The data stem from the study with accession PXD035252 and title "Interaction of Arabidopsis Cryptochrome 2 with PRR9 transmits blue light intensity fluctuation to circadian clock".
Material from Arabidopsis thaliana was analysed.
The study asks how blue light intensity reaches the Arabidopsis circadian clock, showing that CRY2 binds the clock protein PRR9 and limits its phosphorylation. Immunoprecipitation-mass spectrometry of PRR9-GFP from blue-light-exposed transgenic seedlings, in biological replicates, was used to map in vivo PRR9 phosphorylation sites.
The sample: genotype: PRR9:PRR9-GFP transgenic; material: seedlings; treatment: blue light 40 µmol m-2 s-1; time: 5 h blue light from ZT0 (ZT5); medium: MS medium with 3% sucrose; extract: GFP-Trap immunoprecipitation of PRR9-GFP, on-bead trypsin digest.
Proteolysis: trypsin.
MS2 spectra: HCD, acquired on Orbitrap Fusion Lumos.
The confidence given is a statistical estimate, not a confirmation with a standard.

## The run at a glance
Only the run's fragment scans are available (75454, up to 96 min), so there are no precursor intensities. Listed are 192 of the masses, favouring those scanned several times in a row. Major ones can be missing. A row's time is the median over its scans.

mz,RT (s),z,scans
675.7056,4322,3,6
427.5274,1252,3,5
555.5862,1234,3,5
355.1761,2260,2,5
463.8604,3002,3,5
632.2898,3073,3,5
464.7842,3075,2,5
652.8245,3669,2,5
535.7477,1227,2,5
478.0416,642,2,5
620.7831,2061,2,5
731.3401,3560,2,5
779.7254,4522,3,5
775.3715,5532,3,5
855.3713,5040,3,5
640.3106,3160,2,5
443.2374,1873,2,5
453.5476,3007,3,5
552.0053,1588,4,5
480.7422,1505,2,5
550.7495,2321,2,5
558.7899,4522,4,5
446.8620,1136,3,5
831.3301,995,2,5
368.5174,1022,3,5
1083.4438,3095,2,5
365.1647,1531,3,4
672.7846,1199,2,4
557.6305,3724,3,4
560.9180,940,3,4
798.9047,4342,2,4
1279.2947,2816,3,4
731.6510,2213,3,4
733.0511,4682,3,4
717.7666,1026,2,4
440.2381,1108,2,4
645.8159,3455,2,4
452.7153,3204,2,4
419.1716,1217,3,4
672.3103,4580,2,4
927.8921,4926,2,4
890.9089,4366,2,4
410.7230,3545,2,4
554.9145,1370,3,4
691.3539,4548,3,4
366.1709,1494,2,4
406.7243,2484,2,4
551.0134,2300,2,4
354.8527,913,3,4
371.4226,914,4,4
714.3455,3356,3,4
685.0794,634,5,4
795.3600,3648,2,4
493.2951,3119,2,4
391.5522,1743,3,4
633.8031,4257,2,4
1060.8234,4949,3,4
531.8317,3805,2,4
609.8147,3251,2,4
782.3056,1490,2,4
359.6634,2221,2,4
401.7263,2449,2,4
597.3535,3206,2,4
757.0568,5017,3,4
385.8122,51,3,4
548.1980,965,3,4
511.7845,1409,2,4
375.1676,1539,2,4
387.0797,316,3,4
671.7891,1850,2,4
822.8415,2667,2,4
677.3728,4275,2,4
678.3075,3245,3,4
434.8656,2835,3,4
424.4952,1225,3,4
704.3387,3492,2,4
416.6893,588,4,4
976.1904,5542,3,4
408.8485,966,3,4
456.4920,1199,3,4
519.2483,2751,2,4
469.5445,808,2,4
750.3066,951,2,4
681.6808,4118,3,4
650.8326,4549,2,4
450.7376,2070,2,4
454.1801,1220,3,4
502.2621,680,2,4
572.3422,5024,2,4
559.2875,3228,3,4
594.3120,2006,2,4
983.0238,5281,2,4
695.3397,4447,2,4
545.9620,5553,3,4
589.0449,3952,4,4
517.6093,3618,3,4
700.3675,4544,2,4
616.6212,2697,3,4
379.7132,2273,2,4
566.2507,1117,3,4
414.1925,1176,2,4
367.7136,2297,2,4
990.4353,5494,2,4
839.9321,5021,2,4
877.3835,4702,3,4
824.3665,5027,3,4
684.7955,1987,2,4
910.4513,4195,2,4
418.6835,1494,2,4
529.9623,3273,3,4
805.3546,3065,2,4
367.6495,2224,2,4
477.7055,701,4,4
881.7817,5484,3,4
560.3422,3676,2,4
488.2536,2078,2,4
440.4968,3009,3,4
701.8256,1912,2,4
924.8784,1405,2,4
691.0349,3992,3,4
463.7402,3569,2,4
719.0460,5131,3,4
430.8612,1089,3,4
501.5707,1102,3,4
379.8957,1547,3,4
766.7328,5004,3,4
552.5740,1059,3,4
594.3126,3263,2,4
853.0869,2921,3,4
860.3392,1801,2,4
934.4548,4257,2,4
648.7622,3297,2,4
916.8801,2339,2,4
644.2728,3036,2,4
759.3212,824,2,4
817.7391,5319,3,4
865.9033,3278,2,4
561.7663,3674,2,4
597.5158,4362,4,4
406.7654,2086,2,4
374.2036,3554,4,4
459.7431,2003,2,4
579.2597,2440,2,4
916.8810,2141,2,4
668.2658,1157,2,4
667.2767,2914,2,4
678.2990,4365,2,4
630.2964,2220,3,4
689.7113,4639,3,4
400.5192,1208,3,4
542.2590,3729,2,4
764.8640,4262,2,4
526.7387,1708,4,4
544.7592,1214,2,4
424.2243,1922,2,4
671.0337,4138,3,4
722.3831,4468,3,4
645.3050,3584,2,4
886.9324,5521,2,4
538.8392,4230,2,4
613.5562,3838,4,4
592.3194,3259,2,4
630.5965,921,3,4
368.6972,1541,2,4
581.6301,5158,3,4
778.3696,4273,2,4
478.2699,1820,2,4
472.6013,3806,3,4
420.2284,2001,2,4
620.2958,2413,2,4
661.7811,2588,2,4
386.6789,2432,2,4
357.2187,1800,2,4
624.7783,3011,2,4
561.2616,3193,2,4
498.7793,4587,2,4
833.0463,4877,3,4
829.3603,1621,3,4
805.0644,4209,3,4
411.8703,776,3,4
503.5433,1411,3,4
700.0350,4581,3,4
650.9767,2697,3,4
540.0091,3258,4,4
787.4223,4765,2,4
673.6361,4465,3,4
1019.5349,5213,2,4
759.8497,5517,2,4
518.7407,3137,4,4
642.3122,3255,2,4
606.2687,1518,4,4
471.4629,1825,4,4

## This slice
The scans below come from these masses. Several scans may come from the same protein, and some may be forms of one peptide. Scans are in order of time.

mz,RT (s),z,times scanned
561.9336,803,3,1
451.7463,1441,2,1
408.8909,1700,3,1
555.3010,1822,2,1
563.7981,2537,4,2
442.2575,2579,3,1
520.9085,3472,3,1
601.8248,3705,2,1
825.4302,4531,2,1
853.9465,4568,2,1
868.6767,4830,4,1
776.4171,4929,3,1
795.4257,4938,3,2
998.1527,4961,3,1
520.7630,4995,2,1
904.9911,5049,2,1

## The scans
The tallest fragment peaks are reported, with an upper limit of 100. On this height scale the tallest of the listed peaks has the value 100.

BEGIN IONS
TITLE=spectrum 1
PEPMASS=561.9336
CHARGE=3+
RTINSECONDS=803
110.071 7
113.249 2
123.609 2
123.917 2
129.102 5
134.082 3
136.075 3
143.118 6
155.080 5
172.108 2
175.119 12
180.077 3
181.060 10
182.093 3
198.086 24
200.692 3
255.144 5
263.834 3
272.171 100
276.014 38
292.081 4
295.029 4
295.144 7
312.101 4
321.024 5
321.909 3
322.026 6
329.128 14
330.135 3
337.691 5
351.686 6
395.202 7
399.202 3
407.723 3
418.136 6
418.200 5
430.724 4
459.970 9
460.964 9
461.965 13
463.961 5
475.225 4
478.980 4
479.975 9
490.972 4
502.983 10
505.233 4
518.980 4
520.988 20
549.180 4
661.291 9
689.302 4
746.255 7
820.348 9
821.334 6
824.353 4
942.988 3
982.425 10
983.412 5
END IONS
Candidates, best first:
* [Carbamidomethyl]-HKEHISAYGEGNER, 25%
* HKEH[Carbamidomethyl]ISAYGEGNER, 25%
* H[Carbamidomethyl]KEHISAYGEGNER, 20%
Fragment annotation for the first candidate: {"Imm-H": 110.071, "Imm-Y": 136.075, "y1": 175.119, "b4(2+)": 295.144, "b5(2+)": 351.686, "b6(2+)": 395.202, "y3": 418.200, "b7(2+)": 430.724, "y4": 475.225, "y6": 661.291, "y7": 824.353, "y9": 982.425}

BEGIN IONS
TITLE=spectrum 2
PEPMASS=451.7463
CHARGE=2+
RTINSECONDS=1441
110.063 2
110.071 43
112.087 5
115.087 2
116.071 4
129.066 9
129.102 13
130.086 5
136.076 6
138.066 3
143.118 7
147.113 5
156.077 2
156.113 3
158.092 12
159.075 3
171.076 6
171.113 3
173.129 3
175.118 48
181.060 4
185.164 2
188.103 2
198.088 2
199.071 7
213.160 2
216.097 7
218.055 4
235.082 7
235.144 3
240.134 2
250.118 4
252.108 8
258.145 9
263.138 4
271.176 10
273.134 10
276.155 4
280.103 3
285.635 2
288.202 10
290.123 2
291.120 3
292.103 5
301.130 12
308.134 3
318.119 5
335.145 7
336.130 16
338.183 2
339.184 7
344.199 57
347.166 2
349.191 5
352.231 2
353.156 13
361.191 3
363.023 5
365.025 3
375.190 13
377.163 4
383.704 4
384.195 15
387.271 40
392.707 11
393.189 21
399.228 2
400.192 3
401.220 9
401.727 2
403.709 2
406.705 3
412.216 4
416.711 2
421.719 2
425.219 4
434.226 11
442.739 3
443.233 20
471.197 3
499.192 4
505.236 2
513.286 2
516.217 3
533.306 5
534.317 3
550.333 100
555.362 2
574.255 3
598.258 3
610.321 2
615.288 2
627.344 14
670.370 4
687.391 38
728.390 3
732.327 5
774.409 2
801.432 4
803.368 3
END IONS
Candidates, best first:
* TNHYVLR, 99%
Fragment annotation: {"Imm-H": 110.071, "Imm-R-17": 112.087, "Imm-Y": 136.076, "y1-17": 158.092, "y1": 175.118, "int VL-28": 185.164, "a2": 188.103, "b2-18": 198.088, "b2-17": 199.071, "int VL": 213.160, "b2": 216.097, "int YV-28": 235.144, "int NH": 252.108, "int YV": 263.138, "y2-17": 271.176, "int HY-28": 273.134, "y2": 288.202, "int HY": 301.130, "b3-18": 335.145, "b3-17": 336.130, "y5(2+)": 344.199, "b3": 353.156, "y3": 387.271, "y6-17(2+)": 392.707, "y6(2+)": 401.220, "prec-18(2+)": 442.739, "prec-17(2+)": 443.233, "b4-17": 499.192, "b4": 516.217, "y4-17": 533.306, "y4": 550.333, "b5-17": 598.258, "b5": 615.288, "y5-17": 670.370, "y5": 687.391, "y6": 801.432}

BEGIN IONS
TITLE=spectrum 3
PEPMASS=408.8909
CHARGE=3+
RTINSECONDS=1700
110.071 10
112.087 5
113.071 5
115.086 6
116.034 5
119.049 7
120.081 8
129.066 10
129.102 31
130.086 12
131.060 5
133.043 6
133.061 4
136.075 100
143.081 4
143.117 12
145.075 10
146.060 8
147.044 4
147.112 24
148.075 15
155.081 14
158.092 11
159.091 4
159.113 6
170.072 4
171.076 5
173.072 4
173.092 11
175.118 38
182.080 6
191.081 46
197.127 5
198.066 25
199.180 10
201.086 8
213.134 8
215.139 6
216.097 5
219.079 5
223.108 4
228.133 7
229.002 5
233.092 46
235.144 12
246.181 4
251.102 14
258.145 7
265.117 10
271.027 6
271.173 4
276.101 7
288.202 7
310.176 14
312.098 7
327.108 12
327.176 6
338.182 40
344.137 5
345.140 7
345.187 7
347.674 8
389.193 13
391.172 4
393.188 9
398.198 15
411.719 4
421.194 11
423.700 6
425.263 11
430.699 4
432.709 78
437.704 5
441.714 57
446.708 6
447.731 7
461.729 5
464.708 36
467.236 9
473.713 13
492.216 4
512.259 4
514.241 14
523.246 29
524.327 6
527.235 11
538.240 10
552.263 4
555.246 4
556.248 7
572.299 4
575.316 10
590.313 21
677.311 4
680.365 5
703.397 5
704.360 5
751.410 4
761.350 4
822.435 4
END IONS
Candidates, best first:
* FLAAAAFTADVK, 90%
Fragment annotation: {"Imm-F": 120.081, "y1-18": 129.102, "y1-17": 130.086, "y1": 147.112, "y2": 246.181, "y5-18(2+)": 258.145, "y8(2+)": 411.719, "y6": 680.365, "y7": 751.410, "y8": 822.435}

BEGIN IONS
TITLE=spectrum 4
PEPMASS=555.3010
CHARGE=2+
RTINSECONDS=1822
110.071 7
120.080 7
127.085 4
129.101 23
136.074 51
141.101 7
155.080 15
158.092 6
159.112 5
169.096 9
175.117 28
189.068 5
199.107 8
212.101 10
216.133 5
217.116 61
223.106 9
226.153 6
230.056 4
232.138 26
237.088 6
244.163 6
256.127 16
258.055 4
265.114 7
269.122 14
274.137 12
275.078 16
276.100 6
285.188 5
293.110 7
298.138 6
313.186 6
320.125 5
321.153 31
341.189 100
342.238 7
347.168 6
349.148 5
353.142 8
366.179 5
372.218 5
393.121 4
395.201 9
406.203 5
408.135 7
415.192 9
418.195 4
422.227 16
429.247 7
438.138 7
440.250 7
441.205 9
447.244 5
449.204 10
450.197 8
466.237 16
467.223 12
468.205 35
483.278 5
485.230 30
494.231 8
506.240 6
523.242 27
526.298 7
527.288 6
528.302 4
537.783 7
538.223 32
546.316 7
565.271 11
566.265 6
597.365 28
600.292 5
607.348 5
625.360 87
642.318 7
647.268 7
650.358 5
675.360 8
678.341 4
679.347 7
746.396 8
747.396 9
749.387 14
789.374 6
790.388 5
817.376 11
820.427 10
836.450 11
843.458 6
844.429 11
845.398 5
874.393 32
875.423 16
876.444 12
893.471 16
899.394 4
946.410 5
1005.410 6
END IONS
Candidates, best first:
* KGVSGPVPNGPT, 99%
Fragment annotation: {"b2-17": 169.096, "y2-18": 199.107, "y2": 217.116, "y3-18": 256.127, "int PNG": 269.122, "y3": 274.137, "b3": 285.188, "b7(2+)": 313.186, "b4": 372.218, "b5": 429.247, "b10(2+)": 447.244, "y5-18": 467.223, "y5-17": 468.205, "y5": 485.230, "b6": 526.298, "a7": 597.365, "b7-18": 607.348, "b7": 625.360, "b9": 836.450, "b10-17": 876.444, "b10": 893.471}

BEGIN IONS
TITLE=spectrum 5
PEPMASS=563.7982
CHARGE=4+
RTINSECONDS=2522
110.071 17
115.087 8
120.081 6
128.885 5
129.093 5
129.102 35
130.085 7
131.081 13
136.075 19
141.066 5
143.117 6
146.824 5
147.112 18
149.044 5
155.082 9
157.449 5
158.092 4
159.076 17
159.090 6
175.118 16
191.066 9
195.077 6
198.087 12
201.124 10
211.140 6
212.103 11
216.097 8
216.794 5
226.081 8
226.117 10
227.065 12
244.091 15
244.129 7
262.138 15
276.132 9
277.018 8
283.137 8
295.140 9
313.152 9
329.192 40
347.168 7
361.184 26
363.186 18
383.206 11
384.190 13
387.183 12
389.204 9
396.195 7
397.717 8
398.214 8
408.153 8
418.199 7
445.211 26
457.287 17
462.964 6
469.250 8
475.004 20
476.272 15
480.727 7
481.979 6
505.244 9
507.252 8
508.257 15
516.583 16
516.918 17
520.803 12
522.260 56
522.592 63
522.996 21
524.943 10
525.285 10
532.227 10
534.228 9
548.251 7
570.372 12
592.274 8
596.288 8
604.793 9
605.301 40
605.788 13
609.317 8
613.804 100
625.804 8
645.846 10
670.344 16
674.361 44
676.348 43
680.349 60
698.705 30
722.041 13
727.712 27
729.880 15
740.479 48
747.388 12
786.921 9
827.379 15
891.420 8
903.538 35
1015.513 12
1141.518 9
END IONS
Candidates, best first:
* ASGPRPNPQGSYHYGLIKPGR, 99%
Fragment annotation: {"Imm-H": 110.071, "a2": 131.081, "Imm-Y": 136.075, "b2-18": 141.066, "y1-17": 158.092, "b2": 159.076, "y1": 175.118, "b3-18": 198.087, "b3": 216.097, "int PQG": 283.137, "b4-18": 295.140, "b4": 313.152, "y3": 329.192, "b8(2+)": 389.204, "int SGPR": 398.214, "y4": 457.287, "b5": 469.250, "y9(2+)": 520.803, "y14(3+)": 524.943, "y5": 570.372, "y11(2+)": 645.846, "y12(2+)": 674.361, "b7": 680.349, "y19(3+)": 698.705, "y20(3+)": 727.712, "y13-17(2+)": 729.880, "y7": 740.479, "y14(2+)": 786.921, "y8": 903.538}

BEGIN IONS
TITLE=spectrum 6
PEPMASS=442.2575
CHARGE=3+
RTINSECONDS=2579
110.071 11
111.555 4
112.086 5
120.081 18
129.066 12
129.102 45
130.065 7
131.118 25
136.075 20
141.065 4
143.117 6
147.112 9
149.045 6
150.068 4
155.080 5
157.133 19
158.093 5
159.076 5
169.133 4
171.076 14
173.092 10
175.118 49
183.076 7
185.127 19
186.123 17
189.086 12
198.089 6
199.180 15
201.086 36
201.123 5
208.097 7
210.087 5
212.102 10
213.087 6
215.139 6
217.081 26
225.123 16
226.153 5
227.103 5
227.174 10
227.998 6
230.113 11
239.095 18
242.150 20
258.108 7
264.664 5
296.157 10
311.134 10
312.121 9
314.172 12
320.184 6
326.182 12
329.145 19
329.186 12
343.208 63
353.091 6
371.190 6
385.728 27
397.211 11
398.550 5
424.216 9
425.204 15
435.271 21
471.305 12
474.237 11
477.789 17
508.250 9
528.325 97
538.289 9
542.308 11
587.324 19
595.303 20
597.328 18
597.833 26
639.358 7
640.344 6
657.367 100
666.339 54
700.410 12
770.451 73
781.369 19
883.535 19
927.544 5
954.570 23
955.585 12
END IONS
Candidates, best first:
* IQEALLEGKPAR, 99%
Fragment annotation: {"Imm-R-17": 112.086, "int AL-28": 157.133, "y1-17": 158.093, "int EA-28": 173.092, "y1": 175.118, "int EA-18": 183.076, "int AL": 185.127, "int GK": 186.123, "int LL-28": 199.180, "int EA": 201.086, "b2-17": 225.123, "int KP": 226.153, "int LL": 227.174, "int QE-28": 230.113, "b2": 242.150, "int QE": 258.108, "y5(2+)": 264.664, "int EAL-18": 296.157, "int QEA-18": 311.134, "int EAL": 314.172, "y6-18(2+)": 320.184, "y3-17": 326.182, "int QEA": 329.145, "y6(2+)": 329.186, "y3": 343.208, "b3": 371.190, "y7(2+)": 385.728, "b4-18": 424.216, "b4-17": 425.204, "y4": 471.305, "y9(2+)": 477.789, "y5": 528.325, "b5-17": 538.289, "y10(2+)": 542.308, "y11-18(2+)": 597.328, "y11-18(2+) isotope": 597.833, "y6-18": 639.358, "y6-17": 640.344, "y6": 657.367, "y7": 770.451, "y8": 883.535, "y9": 954.570}

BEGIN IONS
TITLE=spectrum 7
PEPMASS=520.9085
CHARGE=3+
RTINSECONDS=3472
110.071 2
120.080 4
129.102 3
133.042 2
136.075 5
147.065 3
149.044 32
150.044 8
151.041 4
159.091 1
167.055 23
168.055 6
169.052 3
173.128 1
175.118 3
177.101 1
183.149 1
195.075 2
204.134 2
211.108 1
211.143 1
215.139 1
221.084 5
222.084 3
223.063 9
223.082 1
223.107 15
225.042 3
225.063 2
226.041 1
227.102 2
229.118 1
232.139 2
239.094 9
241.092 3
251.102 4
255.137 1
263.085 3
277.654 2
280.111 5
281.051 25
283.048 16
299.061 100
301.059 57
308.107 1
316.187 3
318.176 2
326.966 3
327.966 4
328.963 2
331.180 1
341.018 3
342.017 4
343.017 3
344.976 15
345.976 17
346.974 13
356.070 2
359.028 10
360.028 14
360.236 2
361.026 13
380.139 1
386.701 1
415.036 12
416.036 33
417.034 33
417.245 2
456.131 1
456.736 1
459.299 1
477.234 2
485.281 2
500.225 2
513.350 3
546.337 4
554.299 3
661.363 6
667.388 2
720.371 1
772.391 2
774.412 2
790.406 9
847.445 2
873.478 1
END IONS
Candidates, best first:
* C[Carbamidomethyl]FEDNDIIHVNGK, 90%
Fragment annotation: {"Imm-H": 110.071, "Imm-F": 120.080, "y1-18": 129.102, "a1": 133.042, "y2": 204.134, "y5(2+)": 277.654, "a2": 280.111, "b2": 308.107, "y3": 318.176, "y4": 417.245, "y5": 554.299, "y6": 667.388}

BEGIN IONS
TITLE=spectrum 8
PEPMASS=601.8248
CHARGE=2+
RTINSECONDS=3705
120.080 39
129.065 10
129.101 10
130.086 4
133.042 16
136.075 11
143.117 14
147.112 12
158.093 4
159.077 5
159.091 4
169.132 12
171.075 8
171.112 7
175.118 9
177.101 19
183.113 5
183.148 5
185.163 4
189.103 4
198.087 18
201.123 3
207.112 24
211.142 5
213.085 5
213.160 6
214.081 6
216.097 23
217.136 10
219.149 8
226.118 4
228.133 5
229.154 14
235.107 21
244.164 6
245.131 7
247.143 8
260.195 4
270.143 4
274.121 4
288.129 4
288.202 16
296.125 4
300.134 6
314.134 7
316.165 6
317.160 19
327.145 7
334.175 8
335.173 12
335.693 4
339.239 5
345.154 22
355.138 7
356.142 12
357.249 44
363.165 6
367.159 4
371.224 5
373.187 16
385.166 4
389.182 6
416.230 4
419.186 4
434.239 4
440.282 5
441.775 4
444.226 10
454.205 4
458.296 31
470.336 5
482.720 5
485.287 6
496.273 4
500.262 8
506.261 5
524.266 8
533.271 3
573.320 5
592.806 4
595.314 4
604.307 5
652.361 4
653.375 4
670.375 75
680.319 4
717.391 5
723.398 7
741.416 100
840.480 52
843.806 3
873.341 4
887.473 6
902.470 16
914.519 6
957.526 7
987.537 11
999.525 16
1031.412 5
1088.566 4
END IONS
Candidates, best first:
* GASFVAPDTPLK, 99%
Fragment annotation: {"Imm-F": 120.080, "b2": 129.065, "y1-18": 129.101, "y1-17": 130.086, "int VA-28": 143.117, "y1": 147.112, "int AS": 159.077, "int VA": 171.112, "int PL-28": 183.148, "b3-18": 198.087, "int SF-28": 207.112, "int PL": 211.142, "int PD": 213.085, "b3": 216.097, "int FV-28": 219.149, "int SF": 235.107, "int FV": 247.143, "y2": 260.195, "int PDT-18": 296.125, "int PDT": 314.134, "int SFV-18": 316.165, "int SFV": 334.175, "a4": 335.173, "y6(2+)": 335.693, "y3-18": 339.239, "b4-18": 345.154, "y3": 357.249, "b4": 363.165, "y4-18": 440.282, "b5-18": 444.226, "y4": 458.296, "int PDTPL": 524.266, "b6": 533.271, "y5": 573.320, "y6-18": 652.361, "y6": 670.375, "y7-18": 723.398, "y7": 741.416, "y8": 840.480, "y9": 987.537}

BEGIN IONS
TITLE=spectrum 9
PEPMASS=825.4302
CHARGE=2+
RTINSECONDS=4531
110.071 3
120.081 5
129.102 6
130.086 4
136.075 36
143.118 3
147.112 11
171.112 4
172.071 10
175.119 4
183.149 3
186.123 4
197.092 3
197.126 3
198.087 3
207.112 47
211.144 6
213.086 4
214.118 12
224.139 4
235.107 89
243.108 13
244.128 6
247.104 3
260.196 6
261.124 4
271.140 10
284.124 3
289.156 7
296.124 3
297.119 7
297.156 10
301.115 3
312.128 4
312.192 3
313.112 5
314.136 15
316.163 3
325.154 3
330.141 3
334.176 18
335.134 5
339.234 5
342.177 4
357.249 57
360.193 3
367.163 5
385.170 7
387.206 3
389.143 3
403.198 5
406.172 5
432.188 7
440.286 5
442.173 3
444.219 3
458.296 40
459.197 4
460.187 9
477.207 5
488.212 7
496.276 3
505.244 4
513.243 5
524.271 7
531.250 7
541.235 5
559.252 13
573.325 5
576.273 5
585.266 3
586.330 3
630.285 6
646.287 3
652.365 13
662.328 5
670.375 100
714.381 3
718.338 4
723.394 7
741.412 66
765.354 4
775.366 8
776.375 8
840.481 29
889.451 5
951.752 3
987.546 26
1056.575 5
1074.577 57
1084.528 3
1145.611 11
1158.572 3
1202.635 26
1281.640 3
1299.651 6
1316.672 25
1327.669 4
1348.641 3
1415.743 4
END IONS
Against scan 8, this peptide measures about 447.21 Da heavier. Shared peaks include that scan's y2, y3, y4, y5, y6, y7, y8 and y9. Moved by the same mass: that scan's b2 to 576.273 (b6 here).
Candidates, best first:
* YAVNGASFVAPDTPLK, 99%
Fragment annotation: {"Imm-F": 120.081, "y1-18": 129.102, "y1-17": 130.086, "Imm-Y": 136.075, "int AV-28": 143.118, "y1": 147.112, "int AV": 171.112, "int NG": 172.071, "int PL-28": 183.149, "int VN-28": 186.123, "a2": 207.112, "int PL": 211.144, "int PD": 213.086, "int VN": 214.118, "b2": 235.107, "int NGA": 243.108, "y2": 260.196, "int VNG": 271.140, "int APD": 284.124, "int PDT-18": 296.124, "int TPL": 312.192, "int PDT": 314.136, "b3-18": 316.163, "int NGAS": 330.141, "b3": 334.176, "int AVNG": 342.177, "y3": 357.249, "int APDT": 385.170, "y4-18": 440.286, "y4": 458.296, "b5-17": 488.212, "b5": 505.244, "int PDTPL": 524.271, "b6-17": 559.252, "y5": 573.325, "b6": 576.273, "b7-17": 646.287, "y6-18": 652.365, "y6": 670.375, "y7-18": 723.394, "y7": 741.412, "y8": 840.481, "y9": 987.546, "y10-18": 1056.575, "y10": 1074.577, "y11": 1145.611, "y12": 1202.635, "y13-17": 1299.651, "y13": 1316.672, "y14": 1415.743}

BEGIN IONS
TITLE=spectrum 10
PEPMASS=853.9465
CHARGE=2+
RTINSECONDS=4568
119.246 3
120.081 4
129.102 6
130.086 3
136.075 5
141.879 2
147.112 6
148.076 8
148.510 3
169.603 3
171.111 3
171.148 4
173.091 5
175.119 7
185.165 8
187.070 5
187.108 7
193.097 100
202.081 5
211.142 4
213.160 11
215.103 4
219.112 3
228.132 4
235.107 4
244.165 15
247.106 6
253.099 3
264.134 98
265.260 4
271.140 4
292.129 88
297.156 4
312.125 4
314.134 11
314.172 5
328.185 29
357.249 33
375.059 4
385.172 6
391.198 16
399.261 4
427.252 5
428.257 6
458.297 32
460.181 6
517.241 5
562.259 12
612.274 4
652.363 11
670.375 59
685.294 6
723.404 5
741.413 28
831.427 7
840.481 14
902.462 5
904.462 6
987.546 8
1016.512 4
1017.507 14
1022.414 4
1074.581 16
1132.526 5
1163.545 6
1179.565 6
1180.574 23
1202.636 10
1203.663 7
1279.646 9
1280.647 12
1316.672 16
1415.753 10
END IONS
Candidates, best first:
* [Carbamidomethyl]-YAVNGASFVAPDTPLK, 40%
Fragment annotation: {"Imm-F": 120.081, "y1-18": 129.102, "y1-17": 130.086, "Imm-Y": 136.075, "y1": 147.112, "int AV": 171.111, "a1": 193.097, "int PL": 211.142, "int SF": 235.107, "a2": 264.134, "int VNG": 271.140, "b2": 292.129, "int PDT": 314.134, "y3": 357.249, "int APDT": 385.172, "b3": 391.198, "y4": 458.297, "b5": 562.259, "y6-18": 652.363, "y6": 670.375, "y7-18": 723.404, "y7": 741.413, "y8": 840.481, "y9": 987.546, "y10": 1074.581, "y12": 1202.636, "y13": 1316.672, "y14": 1415.753}

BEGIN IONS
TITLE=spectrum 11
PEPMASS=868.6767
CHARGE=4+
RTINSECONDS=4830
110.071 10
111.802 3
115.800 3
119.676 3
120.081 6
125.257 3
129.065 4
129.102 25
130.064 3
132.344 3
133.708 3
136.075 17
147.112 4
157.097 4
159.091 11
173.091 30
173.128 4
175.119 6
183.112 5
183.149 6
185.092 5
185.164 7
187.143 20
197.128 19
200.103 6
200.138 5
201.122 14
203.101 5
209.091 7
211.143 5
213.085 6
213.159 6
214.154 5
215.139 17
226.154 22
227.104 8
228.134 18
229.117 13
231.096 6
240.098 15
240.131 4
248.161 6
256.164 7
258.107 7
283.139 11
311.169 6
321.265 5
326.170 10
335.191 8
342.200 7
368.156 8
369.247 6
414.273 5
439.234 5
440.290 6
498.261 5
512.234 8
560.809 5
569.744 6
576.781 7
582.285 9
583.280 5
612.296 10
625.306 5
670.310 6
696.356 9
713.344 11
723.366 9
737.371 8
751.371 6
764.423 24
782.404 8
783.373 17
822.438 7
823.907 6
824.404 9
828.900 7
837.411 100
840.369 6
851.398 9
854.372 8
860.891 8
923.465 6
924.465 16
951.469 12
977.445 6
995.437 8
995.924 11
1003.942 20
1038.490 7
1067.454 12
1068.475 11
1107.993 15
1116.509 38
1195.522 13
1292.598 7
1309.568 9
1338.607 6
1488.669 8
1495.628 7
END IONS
Candidates, best first:
* ITEQAGVVLTLDPKPIEGDWNGAGC[Carbamidomethyl]HTNYSTK, 90%
Fragment annotation: {"Imm-H": 110.071, "y1-18": 129.102, "Imm-Y": 136.075, "y1": 147.112, "Imm-W": 159.091, "a2": 187.143, "b2-18": 197.128, "b2": 215.139, "int AGV": 228.134, "y2": 248.161, "int GVV": 256.164, "b3-18": 326.170, "y3": 335.191, "int GVVL": 369.247, "y4": 498.261, "int PIEGD": 512.234, "y10(2+)": 569.744, "b6-18": 582.285, "b6-17": 583.280, "y5": 612.296, "y6": 713.344, "y18-17(2+)": 995.437, "y18(2+)": 1003.942, "y9": 1067.454, "y20-17(2+)": 1107.993, "y20(2+)": 1116.509, "y11": 1195.522, "y12": 1309.568, "y13": 1495.628}

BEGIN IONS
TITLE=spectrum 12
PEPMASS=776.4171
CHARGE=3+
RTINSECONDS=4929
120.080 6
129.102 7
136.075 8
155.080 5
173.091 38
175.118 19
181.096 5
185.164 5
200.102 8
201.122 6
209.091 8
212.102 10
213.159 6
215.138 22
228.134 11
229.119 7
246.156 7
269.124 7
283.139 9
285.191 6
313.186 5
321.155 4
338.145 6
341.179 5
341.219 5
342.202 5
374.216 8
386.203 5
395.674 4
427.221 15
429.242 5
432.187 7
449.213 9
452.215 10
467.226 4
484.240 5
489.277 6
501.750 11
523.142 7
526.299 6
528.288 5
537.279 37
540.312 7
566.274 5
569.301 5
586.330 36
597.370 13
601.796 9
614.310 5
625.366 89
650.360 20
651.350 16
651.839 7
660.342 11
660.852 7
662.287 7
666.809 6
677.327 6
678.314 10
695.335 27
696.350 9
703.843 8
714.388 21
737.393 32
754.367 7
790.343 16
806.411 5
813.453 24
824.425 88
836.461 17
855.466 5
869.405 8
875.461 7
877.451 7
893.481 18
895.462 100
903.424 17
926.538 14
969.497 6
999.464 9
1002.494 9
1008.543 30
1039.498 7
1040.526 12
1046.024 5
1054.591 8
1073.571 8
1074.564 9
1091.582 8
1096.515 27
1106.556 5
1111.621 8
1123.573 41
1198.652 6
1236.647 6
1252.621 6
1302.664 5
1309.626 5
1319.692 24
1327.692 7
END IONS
Compared with scan 4, the neutral mass is about 1217.64 Da heavier. The peaks in common include that scan's b3, b5, b6, b7, b7(2+), b9 and b10.
Candidates, best first:
* KGVSGPVPNGPTLDIASSLYQAR, 99%
Fragment annotation: {"Imm-Y": 136.075, "int GP": 155.080, "y1": 175.118, "int QA": 200.102, "int SL": 201.122, "int PN": 212.102, "int TL": 215.138, "int LD": 229.119, "y2": 246.156, "int PNG": 269.124, "b3": 285.191, "b7(2+)": 313.186, "int VSGP": 341.179, "int LDI": 342.202, "y3": 374.216, "int PTLD": 427.221, "b5": 429.242, "int PNGPT": 467.226, "b6": 526.299, "y4": 537.279, "a7": 597.370, "b7": 625.366, "y5": 650.360, "b14-18(2+)": 651.350, "b14-17(2+)": 651.839, "y6": 737.393, "y7-18": 806.411, "y7": 824.425, "b9": 836.461, "y8-18": 877.451, "b10": 893.481, "y8": 895.462, "y19-18(2+)": 969.497, "y9": 1008.543, "b12-18": 1073.571, "b12-17": 1074.564, "b12": 1091.582, "y10-17": 1106.556, "y10": 1123.573, "y11": 1236.647, "b14-17": 1302.664, "b14": 1319.692}

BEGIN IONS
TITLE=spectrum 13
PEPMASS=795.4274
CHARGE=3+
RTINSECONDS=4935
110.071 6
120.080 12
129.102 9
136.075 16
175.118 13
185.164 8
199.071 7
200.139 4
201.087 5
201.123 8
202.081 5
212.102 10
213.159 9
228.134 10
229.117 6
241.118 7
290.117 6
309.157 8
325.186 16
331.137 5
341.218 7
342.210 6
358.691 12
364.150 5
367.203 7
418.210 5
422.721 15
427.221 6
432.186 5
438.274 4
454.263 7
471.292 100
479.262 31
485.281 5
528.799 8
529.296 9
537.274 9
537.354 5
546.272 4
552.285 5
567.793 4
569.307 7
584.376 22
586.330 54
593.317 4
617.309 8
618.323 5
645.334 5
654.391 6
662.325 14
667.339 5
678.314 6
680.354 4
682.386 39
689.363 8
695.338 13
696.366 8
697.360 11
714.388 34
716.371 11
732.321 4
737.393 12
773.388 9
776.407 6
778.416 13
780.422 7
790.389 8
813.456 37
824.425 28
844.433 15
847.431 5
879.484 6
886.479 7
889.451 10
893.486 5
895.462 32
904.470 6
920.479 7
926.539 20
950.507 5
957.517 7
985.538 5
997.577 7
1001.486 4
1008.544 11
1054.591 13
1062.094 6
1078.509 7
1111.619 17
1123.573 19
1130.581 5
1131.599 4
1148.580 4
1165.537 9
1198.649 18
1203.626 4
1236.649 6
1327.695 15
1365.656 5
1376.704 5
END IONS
Candidates, best first:
* [Carbamidomethyl]-KGVSGPVPNGPTLDIASSLYQAR, 25%
Fragment annotation: {"Imm-Y": 136.075, "y1": 175.118, "b3-17": 325.186, "b3": 342.210, "int PTLD": 427.221, "y4": 537.274, "a7": 654.391, "b14-17(2+)": 680.354, "b7": 682.386, "y6": 737.393, "y7": 824.425, "b9": 893.486, "y8": 895.462, "b10": 950.507, "y9": 1008.544, "y10": 1123.573, "b12-18": 1130.581, "y11": 1236.649, "b14": 1376.704}

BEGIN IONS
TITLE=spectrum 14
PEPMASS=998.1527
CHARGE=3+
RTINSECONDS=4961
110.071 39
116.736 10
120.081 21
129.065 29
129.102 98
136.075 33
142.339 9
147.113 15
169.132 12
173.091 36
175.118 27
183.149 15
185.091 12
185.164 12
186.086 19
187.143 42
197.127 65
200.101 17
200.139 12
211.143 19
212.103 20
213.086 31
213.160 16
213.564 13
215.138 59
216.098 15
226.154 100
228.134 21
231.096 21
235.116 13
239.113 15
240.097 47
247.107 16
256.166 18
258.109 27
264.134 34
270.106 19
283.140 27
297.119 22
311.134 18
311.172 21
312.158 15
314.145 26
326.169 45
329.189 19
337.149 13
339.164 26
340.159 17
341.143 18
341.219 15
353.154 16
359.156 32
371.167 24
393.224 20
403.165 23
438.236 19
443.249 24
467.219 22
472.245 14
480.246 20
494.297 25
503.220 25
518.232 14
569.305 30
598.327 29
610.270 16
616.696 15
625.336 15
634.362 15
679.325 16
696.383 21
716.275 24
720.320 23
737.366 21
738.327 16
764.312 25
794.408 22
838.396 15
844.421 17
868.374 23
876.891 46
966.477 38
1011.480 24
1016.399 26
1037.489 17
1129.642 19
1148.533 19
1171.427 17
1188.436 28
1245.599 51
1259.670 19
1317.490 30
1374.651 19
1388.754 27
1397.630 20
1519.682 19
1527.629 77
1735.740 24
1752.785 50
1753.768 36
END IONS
Relative to scan 11, this peptide measures about 479.24 Da lighter. The peaks in common include that scan's b2. Shifted by that mass, divided by the ion's charge: scan 11's y11 to 716.275 (y7 here), y13 to 1016.399 (y9 here), y18(2+) to 764.312 (y14(2+) here), y20(2+) to 876.891 (y16(2+) here).
Candidates, best first:
* ITEQAGVVLTLDPKPIEGDWNGAGC[Carbamidomethyl]HTN, 90%
Fragment annotation: {"Imm-H": 110.071, "y3(2+)": 186.086, "a2": 187.143, "b2-18": 197.127, "b2": 215.138, "y2-18": 216.098, "int AGV": 228.134, "int GVV": 256.166, "b3-18": 326.169, "int TEQ-18": 341.143, "y3-18": 353.154, "int TEQ": 359.156, "y3": 371.167, "int DPKP": 438.236, "int LTLD": 443.249, "b4": 472.245, "y7": 716.275, "y14(2+)": 764.312, "y16-17(2+)": 868.374, "y16(2+)": 876.891, "y9": 1016.399, "y11-17": 1171.427, "y11": 1188.436, "y12": 1317.490, "y14": 1527.629, "y16-17": 1735.740, "y16": 1752.785}

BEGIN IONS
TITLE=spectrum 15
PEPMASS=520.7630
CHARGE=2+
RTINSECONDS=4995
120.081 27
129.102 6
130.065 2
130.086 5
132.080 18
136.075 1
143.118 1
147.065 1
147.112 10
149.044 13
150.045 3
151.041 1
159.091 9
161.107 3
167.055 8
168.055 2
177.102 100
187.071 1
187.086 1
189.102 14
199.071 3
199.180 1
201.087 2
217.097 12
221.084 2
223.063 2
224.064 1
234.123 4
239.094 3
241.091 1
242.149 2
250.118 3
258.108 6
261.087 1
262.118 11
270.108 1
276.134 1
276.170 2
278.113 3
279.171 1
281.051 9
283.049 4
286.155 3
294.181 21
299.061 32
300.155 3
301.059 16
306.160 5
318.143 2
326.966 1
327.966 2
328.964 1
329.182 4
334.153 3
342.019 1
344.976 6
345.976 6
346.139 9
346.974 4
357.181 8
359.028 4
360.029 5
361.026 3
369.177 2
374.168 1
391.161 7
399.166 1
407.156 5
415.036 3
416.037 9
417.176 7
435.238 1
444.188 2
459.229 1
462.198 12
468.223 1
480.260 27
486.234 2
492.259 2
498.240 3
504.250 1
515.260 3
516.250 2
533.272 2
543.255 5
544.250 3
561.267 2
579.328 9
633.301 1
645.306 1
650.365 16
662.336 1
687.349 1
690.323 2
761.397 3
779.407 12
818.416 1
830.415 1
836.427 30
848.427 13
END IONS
Candidates, best first:
* TMGTAERFK, 90%
Fragment annotation: {"Imm-F": 120.081, "y1-18": 129.102, "y1-17": 130.086, "y1": 147.112, "a3": 262.118, "y2-18": 276.170, "y2": 294.181, "b4": 391.161, "b5-18": 444.188, "b5": 462.198, "y4": 579.328, "y5": 650.365}

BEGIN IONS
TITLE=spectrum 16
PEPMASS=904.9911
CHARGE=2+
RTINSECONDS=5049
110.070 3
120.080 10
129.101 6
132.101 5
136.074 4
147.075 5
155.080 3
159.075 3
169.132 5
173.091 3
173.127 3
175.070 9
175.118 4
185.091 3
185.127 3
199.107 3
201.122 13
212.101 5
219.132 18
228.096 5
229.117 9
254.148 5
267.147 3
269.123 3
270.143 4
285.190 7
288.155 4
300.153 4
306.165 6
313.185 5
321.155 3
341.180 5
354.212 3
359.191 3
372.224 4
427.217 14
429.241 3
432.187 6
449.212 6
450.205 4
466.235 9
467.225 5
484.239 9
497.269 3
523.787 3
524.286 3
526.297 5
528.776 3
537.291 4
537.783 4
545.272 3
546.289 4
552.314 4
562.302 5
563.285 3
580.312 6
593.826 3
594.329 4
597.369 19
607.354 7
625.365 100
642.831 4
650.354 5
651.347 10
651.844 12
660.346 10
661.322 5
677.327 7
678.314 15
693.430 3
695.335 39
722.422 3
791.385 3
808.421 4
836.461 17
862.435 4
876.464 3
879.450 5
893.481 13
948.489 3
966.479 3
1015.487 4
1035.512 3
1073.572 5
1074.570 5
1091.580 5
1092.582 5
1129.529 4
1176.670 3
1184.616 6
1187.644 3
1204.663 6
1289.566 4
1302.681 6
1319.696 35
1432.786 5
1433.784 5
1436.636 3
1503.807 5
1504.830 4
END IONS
Compared with scan 12, the neutral mass is about 518.26 Da lighter. The peaks in common include scan 12's b3, b5, b6, b7, b9, b10, b12 and b14. Shifted by that mass: that scan's y5 to 132.101 (y1 here), y6 to 219.132 (y2 here), y7 to 306.165 (y3 here).
Candidates, best first:
* KGVSGPVPNGPTLDIASSL, 99%
Fragment annotation: {"y1": 132.101, "int SS-28": 147.075, "int GP": 155.080, "int AS": 159.075, "int SS": 175.070, "int IA": 185.127, "int PT": 199.107, "y2-18": 201.122, "int PN": 212.101, "y2": 219.132, "int LD": 229.117, "int GPV": 254.148, "int PNG": 269.123, "b3": 285.190, "y3-18": 288.155, "int DIA": 300.153, "y3": 306.165, "int VSGP": 341.180, "b4-18": 354.212, "y4-18": 359.191, "b4": 372.224, "int PTLD": 427.217, "b5": 429.241, "int PNGPT": 467.225, "b6": 526.297, "b12-18(2+)": 537.291, "b12-17(2+)": 537.783, "b12(2+)": 546.289, "b13-18(2+)": 593.826, "b13-17(2+)": 594.329, "a7": 597.369, "b7-18": 607.354, "b7": 625.365, "b14-18(2+)": 651.347, "b14-17(2+)": 651.844, "b14(2+)": 660.346, "b8": 722.422, "b9": 836.461, "b10-17": 876.464, "b10": 893.481, "b12-18": 1073.572, "b12-17": 1074.570, "b12": 1091.580, "b12 isotope": 1092.582, "a13": 1176.670, "y12": 1184.616, "b13-17": 1187.644, "b13": 1204.663, "b14-17": 1302.681, "b14": 1319.696, "b15": 1432.786, "b15 isotope": 1433.784, "b16": 1503.807}

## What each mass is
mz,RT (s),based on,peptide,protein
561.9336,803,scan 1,[Carbamidomethyl]-HKEHISAYGEGNER (only a guess),"GLN2 (or a close relative), if the peptide is right"
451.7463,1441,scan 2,TNHYVLR,SKS4
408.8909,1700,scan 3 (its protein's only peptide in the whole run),FLAAAAFTADVK,hypothetical protein (A0A7G2EYW1) (rests on one peptide)
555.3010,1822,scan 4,KGVSGPVPNGPT,SKS4
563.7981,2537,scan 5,ASGPRPNPQGSYHYGLIKPGR,SKS4
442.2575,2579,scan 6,IQEALLEGKPAR,ENGD-2
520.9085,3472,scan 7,C[Carbamidomethyl]FEDNDIIHVNGK,ENGD-2
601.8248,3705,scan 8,GASFVAPDTPLK,SKS4
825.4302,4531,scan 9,YAVNGASFVAPDTPLK,SKS4
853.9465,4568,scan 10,[Carbamidomethyl]-YAVNGASFVAPDTPLK (only a guess),"SKS4, if the peptide is right"
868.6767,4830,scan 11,ITEQAGVVLTLDPKPIEGDWNGAGC[Carbamidomethyl]HTNYSTK,GLN2
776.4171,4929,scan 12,KGVSGPVPNGPTLDIASSLYQAR,SKS4
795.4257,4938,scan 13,[Carbamidomethyl]-KGVSGPVPNGPTLDIASSLYQAR (only a guess),"SKS4, if the peptide is right"
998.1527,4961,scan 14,ITEQAGVVLTLDPKPIEGDWNGAGC[Carbamidomethyl]HTN,GLN2
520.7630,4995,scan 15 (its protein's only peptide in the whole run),TMGTAERFK,TRAF-like family protein (F4IUR7) (rests on one peptide)
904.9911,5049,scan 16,KGVSGPVPNGPTLDIASSL,SKS4

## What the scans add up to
- Scans 2, 4, 5, 8, 9, 12 and 16: 7 peptides of At4g22010 (SKS4, O65449). These scans cover residues 169-175, 297-319, 327-347 and 364-379 of its 541 residues. Scans 10 and 13 may belong here too.
- Scans 6 and 7: 2 peptides of Obg-like ATPase 1 (ENGD-2, F4I3J0). These scans cover residues 158-170 and 223-234 of its 421 residues.
- Scans 11 and 14: 2 peptides of Glutamine synthetase, chloroplastic/mitochondrial (GLN2, Q43127). These scans cover residues 282-313 of its 430 residues. Scan 1 may belong here too.